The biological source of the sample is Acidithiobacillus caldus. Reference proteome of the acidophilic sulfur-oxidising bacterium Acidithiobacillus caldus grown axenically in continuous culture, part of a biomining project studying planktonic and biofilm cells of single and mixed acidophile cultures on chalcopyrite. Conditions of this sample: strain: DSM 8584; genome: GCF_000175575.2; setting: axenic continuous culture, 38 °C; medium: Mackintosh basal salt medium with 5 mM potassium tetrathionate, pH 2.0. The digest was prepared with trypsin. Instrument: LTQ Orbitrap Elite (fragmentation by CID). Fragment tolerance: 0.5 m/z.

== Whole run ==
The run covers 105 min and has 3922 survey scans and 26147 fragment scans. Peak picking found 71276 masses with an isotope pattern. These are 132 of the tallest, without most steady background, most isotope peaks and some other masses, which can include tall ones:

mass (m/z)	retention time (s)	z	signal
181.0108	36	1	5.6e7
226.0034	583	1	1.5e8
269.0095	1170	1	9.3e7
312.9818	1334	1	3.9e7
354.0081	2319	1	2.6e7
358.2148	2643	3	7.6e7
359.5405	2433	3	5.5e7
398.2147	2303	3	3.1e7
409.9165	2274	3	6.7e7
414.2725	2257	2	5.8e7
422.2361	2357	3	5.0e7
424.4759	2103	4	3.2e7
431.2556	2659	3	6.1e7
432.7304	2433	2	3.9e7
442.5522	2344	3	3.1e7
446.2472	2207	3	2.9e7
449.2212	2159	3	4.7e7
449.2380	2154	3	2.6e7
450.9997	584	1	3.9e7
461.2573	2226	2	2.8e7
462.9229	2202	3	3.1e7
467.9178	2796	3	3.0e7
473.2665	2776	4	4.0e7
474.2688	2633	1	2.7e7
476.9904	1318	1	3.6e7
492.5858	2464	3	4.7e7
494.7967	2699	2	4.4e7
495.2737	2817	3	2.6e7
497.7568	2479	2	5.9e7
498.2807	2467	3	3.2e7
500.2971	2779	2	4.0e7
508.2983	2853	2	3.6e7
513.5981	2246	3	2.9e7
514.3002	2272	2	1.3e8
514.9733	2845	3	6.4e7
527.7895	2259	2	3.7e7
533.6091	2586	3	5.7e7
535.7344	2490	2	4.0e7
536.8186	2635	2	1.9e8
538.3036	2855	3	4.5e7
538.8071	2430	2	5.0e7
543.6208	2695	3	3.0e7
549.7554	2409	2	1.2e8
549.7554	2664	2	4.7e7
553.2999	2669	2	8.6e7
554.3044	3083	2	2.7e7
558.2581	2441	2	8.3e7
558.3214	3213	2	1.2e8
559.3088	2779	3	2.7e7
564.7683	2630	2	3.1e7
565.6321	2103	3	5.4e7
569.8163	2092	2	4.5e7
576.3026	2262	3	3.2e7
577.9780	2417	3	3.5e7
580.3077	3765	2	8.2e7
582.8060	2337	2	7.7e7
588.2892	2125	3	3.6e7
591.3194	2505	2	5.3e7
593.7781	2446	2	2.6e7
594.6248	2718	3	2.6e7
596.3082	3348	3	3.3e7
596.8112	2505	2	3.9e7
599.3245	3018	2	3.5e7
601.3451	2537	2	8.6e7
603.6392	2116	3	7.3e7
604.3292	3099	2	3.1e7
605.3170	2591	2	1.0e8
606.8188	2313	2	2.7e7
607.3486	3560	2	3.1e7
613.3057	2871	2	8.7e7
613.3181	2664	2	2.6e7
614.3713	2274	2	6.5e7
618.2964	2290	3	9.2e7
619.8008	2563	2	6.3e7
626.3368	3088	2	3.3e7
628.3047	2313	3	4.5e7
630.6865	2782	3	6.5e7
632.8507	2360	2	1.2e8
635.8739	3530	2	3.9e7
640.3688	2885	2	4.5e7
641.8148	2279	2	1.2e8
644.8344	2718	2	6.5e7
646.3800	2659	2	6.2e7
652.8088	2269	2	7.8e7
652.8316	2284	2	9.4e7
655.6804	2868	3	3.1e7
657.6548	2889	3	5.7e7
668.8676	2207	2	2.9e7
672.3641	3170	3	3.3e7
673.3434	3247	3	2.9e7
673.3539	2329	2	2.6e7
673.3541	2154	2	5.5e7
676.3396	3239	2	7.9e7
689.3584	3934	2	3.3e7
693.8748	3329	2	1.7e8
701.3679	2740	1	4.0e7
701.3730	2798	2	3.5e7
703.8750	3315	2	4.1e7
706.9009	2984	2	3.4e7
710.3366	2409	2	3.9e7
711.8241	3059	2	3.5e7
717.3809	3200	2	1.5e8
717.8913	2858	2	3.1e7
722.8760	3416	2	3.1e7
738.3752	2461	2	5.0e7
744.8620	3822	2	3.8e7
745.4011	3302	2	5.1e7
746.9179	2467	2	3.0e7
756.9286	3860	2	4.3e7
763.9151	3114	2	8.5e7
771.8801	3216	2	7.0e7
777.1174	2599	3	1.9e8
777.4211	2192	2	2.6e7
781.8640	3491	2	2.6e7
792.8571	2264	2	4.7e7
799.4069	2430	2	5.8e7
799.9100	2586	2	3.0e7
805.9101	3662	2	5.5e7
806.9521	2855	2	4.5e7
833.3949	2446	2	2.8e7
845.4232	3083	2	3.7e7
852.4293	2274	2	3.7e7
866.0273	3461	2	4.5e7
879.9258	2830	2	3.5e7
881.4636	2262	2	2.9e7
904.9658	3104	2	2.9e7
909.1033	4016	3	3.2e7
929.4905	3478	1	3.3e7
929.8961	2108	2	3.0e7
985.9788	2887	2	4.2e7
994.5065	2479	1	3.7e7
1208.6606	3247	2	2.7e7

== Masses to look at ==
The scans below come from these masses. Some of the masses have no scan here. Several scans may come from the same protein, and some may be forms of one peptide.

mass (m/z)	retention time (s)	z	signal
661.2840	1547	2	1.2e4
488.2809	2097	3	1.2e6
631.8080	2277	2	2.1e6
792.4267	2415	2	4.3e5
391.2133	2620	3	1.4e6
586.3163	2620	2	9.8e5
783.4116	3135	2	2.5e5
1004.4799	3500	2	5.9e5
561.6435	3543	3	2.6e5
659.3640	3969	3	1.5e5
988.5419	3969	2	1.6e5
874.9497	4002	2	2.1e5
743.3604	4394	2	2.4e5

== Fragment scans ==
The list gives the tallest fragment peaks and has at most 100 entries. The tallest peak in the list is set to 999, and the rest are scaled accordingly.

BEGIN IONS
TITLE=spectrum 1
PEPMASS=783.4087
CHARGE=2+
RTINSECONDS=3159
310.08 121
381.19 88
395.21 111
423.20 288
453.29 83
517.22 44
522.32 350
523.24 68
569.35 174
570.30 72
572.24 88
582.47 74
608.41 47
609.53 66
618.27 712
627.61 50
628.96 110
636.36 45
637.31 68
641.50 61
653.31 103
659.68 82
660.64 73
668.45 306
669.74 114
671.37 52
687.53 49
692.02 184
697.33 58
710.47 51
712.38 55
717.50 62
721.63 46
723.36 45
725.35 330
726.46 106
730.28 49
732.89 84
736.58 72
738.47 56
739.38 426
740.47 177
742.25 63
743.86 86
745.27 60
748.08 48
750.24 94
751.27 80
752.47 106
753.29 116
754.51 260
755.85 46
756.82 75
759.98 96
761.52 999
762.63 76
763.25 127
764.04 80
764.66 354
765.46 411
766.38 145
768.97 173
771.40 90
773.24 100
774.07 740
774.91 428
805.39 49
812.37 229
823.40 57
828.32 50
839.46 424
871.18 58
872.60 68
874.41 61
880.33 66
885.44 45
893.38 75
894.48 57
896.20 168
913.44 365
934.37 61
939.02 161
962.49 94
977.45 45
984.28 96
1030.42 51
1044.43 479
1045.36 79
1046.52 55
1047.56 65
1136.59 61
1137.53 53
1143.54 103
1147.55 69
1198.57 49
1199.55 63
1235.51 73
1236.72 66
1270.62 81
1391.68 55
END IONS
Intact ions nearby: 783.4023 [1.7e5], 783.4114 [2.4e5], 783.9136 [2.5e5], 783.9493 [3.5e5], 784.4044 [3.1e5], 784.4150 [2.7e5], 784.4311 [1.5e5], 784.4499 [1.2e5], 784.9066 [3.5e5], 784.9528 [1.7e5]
Likeliest peptide: [Gln->pyro-Glu]-QVVIVMTSGPSTAHR
Confidence in the match: almost certain
Annotation: 310.08 = b3 | 395.21 = a4 | 423.20 = b4 | 522.32 = b5 | 523.24 = b5 M+1 | 572.24 = y11²⁺ | 628.96 = y12²⁺ | 636.36 = b6-NH3 | 653.31 = b6 | 668.45 = y6 | 725.35 = y7 | 726.46 = y7 M+1 | 754.51 = b7 | 774.07 = parent-H2O²⁺ | 812.37 = y8 | 823.40 = b8-H2O | 913.44 = y9 | 977.45 = b10-H2O | 1044.43 = y10 | 1045.36 = y10 M+1 | 1143.54 = y11 | 1391.68 = b14

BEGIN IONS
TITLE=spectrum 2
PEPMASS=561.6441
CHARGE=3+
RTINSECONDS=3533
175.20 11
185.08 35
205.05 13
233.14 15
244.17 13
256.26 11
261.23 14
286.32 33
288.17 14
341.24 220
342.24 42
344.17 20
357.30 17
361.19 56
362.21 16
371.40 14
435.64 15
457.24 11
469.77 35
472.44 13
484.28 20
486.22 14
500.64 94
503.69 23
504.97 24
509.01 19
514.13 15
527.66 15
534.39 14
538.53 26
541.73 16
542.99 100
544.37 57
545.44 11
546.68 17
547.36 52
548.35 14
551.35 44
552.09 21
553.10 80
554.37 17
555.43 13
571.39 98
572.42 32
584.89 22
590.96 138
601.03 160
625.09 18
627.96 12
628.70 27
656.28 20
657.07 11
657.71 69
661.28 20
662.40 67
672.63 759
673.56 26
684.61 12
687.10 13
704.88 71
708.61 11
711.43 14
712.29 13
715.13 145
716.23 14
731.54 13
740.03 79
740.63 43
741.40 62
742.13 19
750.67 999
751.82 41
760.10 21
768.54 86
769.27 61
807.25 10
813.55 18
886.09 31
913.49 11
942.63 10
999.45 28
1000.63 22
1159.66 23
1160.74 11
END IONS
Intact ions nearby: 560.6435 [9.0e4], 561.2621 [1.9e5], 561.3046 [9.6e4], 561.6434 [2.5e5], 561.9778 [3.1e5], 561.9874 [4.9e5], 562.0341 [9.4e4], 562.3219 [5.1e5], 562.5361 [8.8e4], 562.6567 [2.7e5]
Likeliest peptide: FGASAHGLEEIPTLLK
Confidence in the match: almost certain
Annotation: 500.64 = b10²⁺ | 553.10 = b6-H2O | 571.39 = y5 or b6 | 740.03 = y14²⁺ | 741.40 = b8 | 768.54 = y15²⁺ | 769.27 = b15²⁺ | 999.45 = b10 | 1000.63 = b10 M+1

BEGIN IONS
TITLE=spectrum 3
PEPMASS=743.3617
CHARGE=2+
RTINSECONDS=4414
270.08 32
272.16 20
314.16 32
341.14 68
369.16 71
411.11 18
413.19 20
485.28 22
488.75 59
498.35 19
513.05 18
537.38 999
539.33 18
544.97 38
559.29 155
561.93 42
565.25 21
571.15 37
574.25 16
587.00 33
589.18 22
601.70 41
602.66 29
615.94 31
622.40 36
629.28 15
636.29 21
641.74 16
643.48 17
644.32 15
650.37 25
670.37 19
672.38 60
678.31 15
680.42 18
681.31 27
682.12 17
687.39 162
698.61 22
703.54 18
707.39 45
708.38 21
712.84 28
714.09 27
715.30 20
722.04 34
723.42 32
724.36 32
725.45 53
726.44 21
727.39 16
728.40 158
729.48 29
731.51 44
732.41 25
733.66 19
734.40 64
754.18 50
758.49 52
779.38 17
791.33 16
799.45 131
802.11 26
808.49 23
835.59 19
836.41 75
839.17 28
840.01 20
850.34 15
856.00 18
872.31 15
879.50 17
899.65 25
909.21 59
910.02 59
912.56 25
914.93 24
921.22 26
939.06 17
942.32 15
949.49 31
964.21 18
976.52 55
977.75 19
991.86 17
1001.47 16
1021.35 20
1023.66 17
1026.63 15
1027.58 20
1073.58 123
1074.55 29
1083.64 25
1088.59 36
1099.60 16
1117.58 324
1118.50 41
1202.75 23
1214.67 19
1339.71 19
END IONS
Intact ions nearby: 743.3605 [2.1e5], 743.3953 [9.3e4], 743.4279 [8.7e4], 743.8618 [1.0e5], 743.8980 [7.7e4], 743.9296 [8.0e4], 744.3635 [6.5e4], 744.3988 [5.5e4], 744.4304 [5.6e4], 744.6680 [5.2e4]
Likeliest peptide: unknown

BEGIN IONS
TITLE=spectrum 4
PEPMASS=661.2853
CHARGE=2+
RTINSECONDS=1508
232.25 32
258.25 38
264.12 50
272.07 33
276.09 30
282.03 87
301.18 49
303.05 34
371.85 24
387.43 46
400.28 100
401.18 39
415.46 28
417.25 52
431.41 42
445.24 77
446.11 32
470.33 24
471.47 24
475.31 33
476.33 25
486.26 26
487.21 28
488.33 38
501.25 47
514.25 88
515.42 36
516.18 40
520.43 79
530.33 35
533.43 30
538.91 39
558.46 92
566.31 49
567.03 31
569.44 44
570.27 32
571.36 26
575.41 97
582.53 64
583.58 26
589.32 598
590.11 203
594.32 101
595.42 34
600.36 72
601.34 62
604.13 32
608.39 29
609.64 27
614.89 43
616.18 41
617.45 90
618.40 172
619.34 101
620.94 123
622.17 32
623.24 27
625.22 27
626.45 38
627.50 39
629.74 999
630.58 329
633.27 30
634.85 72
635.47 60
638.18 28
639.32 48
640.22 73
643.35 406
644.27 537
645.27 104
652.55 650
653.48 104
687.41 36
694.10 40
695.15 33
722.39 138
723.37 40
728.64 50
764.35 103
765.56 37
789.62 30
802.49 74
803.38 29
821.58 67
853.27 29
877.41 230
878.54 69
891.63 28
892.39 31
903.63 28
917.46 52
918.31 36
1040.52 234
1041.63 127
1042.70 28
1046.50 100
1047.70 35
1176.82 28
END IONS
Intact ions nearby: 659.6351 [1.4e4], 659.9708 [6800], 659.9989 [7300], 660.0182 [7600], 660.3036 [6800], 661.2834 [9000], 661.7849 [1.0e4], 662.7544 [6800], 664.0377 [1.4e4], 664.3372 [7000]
Likeliest peptide: SGHYLEDDEEK
Confidence in the match: almost certain
Annotation: 264.12 = b3-H2O | 282.03 = b3 | 417.25 = a4 | 445.24 = b4 | 530.33 = a5 | 558.46 = b5 | 589.32 = y9²⁺ | 652.55 = parent-H2O²⁺ | 687.41 = b6 | 764.35 = y6 | 802.49 = b7 | 803.38 = b7 M+1 | 877.41 = y7 | 878.54 = y7 M+1 | 917.46 = b8 | 918.31 = b8 M+1 | 1040.52 = y8 | 1041.63 = y8 M+1 | 1046.50 = b9

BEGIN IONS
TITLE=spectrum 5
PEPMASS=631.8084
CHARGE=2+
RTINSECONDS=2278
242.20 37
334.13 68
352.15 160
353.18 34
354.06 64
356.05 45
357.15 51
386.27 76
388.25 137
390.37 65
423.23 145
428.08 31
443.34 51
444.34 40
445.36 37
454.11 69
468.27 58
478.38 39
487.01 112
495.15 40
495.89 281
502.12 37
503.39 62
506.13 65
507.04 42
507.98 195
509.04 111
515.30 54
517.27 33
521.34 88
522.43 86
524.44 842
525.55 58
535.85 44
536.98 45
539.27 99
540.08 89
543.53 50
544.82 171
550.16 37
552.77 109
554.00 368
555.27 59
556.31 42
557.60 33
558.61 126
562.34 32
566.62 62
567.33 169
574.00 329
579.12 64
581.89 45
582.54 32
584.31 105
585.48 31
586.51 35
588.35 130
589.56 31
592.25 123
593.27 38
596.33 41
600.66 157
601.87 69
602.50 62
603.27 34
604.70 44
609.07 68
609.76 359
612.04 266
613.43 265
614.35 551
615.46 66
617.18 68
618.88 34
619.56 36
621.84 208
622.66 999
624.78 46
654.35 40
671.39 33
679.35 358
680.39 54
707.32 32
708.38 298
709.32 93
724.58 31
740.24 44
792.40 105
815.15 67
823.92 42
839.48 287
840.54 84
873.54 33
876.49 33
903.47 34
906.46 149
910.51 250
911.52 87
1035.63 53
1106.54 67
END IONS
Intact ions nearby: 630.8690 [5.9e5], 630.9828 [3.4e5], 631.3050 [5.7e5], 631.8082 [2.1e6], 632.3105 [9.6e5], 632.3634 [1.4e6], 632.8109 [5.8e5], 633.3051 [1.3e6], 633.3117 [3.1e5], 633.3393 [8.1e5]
Likeliest peptide: GVAENLSAMEGGK
Confidence in the match: almost certain
Annotation: 357.15 = b4 | 390.37 = y4 | 443.34 = a5 | 521.34 = y5 | 554.00 = y11²⁺ | 567.33 = b6-NH3 | 584.31 = b6 | 585.48 = b6 M+1 | 592.25 = y6 | 593.27 = y6 M+1 | 622.66 = parent-H2O²⁺ | 654.35 = b7-NH3 | 671.39 = b7 | 679.35 = y7 | 680.39 = y7 M+1 | 792.40 = y8 | 873.54 = b9 | 906.46 = y9 | 1035.63 = y10 | 1106.54 = y11

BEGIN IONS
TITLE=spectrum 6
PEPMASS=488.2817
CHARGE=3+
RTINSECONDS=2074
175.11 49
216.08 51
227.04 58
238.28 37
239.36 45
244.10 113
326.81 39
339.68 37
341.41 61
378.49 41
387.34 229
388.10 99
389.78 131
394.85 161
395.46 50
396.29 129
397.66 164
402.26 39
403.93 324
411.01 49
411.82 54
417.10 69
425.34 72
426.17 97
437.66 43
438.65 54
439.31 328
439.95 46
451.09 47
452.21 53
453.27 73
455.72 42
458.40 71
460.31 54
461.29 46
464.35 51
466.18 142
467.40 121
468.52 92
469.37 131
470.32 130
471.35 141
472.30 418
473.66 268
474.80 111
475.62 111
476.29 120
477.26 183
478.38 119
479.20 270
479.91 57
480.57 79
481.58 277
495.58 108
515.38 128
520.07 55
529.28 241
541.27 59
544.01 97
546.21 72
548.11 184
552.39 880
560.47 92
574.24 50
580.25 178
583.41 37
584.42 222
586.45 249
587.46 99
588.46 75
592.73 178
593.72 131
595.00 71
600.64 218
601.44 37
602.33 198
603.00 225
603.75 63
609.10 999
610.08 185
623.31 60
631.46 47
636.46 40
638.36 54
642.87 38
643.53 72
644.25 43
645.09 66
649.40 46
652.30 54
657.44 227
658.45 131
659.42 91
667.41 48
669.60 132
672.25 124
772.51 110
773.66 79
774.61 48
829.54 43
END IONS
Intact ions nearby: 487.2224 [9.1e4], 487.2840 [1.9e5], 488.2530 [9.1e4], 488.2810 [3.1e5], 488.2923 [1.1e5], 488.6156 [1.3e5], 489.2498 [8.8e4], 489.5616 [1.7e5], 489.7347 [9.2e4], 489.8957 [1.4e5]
Likeliest peptide: LREAAQHAAGLGLR
Confidence in the match: almost certain
Annotation: 175.11 = y1 | 397.66 = y8²⁺ | 403.93 = b7²⁺ | 439.31 = b8²⁺ | 458.40 = y4 | 515.38 = y5 | 541.27 = b5 | 586.45 = y6 | 587.46 = y6 M+1 | 657.44 = y7

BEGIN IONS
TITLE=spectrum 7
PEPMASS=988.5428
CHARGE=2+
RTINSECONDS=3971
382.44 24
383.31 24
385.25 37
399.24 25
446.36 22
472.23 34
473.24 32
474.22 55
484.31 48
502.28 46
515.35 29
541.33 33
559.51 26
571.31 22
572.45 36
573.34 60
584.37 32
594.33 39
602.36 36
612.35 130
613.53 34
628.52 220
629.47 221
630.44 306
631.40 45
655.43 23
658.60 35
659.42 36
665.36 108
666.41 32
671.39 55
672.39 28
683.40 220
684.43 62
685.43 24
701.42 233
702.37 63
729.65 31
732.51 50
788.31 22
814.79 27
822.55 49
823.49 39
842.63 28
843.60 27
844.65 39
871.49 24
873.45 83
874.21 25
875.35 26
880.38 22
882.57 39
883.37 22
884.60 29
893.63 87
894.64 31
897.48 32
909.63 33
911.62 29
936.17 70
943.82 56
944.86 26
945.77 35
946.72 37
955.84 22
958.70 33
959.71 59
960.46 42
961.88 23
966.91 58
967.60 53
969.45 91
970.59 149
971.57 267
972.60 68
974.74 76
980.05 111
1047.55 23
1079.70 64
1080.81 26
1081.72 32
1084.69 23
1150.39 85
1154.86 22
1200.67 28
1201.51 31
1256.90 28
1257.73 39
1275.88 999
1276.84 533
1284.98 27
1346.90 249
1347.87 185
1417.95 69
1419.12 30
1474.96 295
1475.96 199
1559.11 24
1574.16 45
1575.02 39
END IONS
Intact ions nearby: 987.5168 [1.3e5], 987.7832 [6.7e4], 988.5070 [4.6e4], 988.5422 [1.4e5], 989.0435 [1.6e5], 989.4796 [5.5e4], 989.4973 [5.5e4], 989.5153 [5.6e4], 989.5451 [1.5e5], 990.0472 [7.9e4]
Likeliest peptide: TETAVGAAPVSVAYAAVSLAK
Confidence in the match: almost certain
Annotation: 385.25 = b4-H2O | 484.31 = b5-H2O | 502.28 = b5 | 541.33 = b6-H2O | 559.51 = b6 | 602.36 = a7 | 612.35 = b7-H2O | 613.53 = b7-H2O M+1 | 629.47 = y13-H2O²⁺ | 630.44 = b7 | 631.40 = b7 M+1 | 659.42 = y7 | 683.40 = b8-H2O | 684.43 = b8-H2O M+1 | 701.42 = b8 | 702.37 = b8 M+1 | 822.55 = y8 | 873.45 = y19²⁺ | 893.63 = y9 | 894.64 = y9 M+1 | 974.74 = y10-H2O | 1079.70 = y11 | 1080.81 = y11 M+1 | 1154.86 = b13 | 1275.88 = y13 | 1276.84 = y13 M+1 | 1346.90 = y14 | 1347.87 = y14 M+1 | 1417.95 = y15 | 1419.12 = y15 M+1 | 1474.96 = y16 | 1475.96 = y16 M+1

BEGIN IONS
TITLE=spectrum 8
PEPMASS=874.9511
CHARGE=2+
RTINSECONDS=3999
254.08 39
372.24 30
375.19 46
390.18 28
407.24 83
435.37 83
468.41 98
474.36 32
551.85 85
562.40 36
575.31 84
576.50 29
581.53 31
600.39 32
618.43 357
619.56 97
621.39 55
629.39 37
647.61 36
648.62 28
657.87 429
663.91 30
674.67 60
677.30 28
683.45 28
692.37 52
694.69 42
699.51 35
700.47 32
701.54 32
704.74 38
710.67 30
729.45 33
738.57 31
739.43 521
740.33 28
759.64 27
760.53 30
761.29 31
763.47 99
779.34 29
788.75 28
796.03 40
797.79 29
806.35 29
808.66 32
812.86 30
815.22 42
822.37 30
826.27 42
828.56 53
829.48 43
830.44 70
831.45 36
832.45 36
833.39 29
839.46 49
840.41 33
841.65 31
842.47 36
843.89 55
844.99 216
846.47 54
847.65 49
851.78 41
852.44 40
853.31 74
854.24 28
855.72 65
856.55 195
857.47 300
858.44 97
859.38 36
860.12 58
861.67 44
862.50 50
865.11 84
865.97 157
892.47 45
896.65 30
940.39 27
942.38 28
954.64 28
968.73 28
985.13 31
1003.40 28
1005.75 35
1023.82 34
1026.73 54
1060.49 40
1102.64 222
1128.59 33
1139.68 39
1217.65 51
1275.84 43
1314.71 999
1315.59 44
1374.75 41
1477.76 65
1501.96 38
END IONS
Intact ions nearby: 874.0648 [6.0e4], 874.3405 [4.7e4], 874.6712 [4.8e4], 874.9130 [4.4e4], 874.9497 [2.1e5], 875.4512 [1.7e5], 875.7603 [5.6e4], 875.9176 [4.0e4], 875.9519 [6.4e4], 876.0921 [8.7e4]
Likeliest peptide: GTIYPDPLEAAFVAER
Confidence in the match: almost certain
Annotation: 375.19 = y3 | 407.24 = a4 | 435.37 = b4 | 474.36 = y4 | 551.85 = y10²⁺ | 621.39 = y5 | 629.39 = b6-H2O | 657.87 = y12²⁺ | 692.37 = y6 | 739.43 = y13²⁺ | 763.47 = y7 | 839.46 = b8-H2O | 840.41 = b8-H2O M+1 | 857.47 = b8 | 858.44 = b8 M+1 | 865.97 = parent-H2O²⁺ | 892.47 = y8 | 1102.64 = y10 | 1128.59 = b11 | 1217.65 = y11 | 1314.71 = y12 | 1315.59 = y12 M+1 | 1374.75 = b13 | 1477.76 = y13

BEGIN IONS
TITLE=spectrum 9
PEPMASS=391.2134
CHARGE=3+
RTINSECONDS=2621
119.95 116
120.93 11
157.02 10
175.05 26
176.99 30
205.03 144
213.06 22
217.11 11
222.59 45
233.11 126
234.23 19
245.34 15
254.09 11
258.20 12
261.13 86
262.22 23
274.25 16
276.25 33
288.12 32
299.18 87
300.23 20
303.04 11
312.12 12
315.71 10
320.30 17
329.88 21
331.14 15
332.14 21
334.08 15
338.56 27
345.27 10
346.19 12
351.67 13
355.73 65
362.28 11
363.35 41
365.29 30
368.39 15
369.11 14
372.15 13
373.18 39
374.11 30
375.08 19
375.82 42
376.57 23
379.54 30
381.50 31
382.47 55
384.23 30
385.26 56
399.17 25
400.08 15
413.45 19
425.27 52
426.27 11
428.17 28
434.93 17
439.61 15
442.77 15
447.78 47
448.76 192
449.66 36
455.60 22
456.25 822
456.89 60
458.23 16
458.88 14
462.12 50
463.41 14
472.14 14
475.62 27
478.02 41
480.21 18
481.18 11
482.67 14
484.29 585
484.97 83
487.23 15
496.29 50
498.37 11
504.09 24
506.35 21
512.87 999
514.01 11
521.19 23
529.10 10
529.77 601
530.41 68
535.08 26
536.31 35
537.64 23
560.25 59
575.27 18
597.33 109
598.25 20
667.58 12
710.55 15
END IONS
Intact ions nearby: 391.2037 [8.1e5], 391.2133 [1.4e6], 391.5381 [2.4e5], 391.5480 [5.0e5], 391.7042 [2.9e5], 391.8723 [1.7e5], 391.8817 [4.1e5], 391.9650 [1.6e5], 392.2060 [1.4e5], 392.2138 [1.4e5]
Likeliest peptide: FGADAITAHLR
Confidence in the match: almost certain
Annotation: 119.95 = immonium F | 175.05 = y1 | 205.03 = b2 | 261.13 = y7³⁺ | 299.18 = y5²⁺ | 355.73 = y6²⁺ | 373.18 = b4-H2O | 425.27 = y3 | 426.27 = y3 M+1 | 448.76 = y8²⁺ | 462.12 = b5 | 484.29 = y9²⁺ | 496.29 = y4 | 512.87 = y10²⁺ | 597.33 = y5 | 598.25 = y5 M+1

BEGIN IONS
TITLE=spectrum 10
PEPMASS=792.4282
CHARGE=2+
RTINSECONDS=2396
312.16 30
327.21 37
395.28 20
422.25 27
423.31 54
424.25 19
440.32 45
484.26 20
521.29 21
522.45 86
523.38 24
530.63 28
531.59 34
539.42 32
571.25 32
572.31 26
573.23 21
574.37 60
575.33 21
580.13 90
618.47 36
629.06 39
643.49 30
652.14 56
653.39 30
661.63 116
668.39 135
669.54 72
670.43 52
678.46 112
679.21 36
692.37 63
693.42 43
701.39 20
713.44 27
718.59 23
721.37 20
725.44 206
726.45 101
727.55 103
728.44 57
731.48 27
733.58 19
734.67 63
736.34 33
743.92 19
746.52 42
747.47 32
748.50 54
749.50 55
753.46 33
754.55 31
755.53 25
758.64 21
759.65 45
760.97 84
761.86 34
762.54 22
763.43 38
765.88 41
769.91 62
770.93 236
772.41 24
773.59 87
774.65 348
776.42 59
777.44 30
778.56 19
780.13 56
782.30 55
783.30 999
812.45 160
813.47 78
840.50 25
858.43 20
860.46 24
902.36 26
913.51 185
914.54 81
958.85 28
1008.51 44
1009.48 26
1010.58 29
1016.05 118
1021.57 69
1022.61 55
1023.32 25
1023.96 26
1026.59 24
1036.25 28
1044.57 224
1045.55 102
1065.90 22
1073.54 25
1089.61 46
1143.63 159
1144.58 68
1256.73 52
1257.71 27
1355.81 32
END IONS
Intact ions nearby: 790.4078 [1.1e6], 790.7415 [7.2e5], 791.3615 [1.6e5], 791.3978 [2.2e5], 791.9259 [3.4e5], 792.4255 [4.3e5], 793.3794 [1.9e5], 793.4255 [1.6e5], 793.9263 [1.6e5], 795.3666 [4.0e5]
Likeliest peptide: QVVIVMTSGPSTAHR with an M+1 precursor
Confidence in the match: almost certain
Annotation: 312.16 = y2 | 327.21 = b3 | 422.25 = b4-H2O | 423.31 = b4-NH3 | 424.25 = b4-NH3 M+1 | 440.32 = b4 | 484.26 = y4 | 522.45 = b5-NH3 | 523.38 = b5-NH3 M+1 | 539.42 = b5 | 668.39 = y6 | 669.54 = y6 M+1 | 678.46 = y13²⁺ | 725.44 = y7 | 726.45 = y7 M+1 | 753.46 = b7-H2O | 783.30 = parent-H2O²⁺ | 812.45 = y8 | 813.47 = y8 M+1 | 840.50 = b8-H2O | 858.43 = b8 | 913.51 = y9 | 914.54 = y9 M+1 | 1026.59 = y10-H2O | 1044.57 = y10 | 1045.55 = y10 M+1 | 1143.63 = y11 | 1144.58 = y11 M+1 | 1256.73 = y12 | 1257.71 = y12 M+1 | 1355.81 = y13

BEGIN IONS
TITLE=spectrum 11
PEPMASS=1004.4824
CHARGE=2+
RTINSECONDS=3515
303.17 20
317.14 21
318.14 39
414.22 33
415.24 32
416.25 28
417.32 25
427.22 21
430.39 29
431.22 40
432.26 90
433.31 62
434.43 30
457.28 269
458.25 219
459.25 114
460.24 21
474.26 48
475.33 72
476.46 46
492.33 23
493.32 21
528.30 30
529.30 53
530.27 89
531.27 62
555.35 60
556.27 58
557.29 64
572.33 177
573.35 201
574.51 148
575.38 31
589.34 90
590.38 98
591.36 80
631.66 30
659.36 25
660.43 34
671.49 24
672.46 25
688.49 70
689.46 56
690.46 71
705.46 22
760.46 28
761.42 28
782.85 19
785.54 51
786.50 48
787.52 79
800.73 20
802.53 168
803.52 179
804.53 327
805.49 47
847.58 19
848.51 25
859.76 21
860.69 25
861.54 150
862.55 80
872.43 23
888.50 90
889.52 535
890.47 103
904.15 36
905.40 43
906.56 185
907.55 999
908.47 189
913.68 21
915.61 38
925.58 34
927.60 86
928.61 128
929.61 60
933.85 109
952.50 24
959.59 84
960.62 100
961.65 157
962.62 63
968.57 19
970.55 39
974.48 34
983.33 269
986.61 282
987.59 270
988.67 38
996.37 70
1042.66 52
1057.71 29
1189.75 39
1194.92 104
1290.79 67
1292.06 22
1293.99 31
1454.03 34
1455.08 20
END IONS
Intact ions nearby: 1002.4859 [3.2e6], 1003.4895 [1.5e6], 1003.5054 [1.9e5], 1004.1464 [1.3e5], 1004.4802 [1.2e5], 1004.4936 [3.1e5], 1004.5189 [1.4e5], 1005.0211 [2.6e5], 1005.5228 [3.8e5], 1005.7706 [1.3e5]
Likeliest peptide: not identified

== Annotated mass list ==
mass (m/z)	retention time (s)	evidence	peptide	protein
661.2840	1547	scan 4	SGHYLEDDEEK	Sulfur reduction protein DsrE (A0A1E7YPU0)
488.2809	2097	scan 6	LREAAQHAAGLGLR	pdxJ
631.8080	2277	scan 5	GVAENLSAMEGGK	Sulfur reduction protein DsrE (A0A1E7YPU0)
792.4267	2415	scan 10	QVVIVMTSGPSTAHR with an M+1 precursor	Sulfur reduction protein DsrE (A0A1E7YPU0)
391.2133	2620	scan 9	FGADAITAHLR	pdxJ
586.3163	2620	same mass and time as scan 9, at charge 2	FGADAITAHLR	pdxJ
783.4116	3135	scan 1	[Gln->pyro-Glu]-QVVIVMTSGPSTAHR	Sulfur reduction protein DsrE (A0A1E7YPU0)
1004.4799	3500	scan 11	not assigned	-
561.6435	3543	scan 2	FGASAHGLEEIPTLLK	hemA
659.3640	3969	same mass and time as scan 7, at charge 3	TETAVGAAPVSVAYAAVSLAK	hemA
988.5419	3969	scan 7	TETAVGAAPVSVAYAAVSLAK	hemA
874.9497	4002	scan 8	GTIYPDPLEAAFVAER	pdxJ
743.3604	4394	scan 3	not assigned	-

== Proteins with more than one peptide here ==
- Scans 1, 4, 5 and 10: 3 peptides of Sulfur reduction protein DsrE (BAE27_03035, A0A1E7YPU0). These scans cover residues 2-27 and 60-72 of its 131 residues.
- Scans 2 and 7: 2 peptides of Glutamyl-tRNA reductase (hemA, A0A1E7YXI5). These scans cover residues 134-154 and 206-221 of its 403 residues.
- Scans 6, 8 and 9: 3 peptides of Pyridoxine 5'-phosphate synthase (pdxJ, A0A1E7YQK4). These scans cover residues 19-45 and 173-186 of its 241 residues.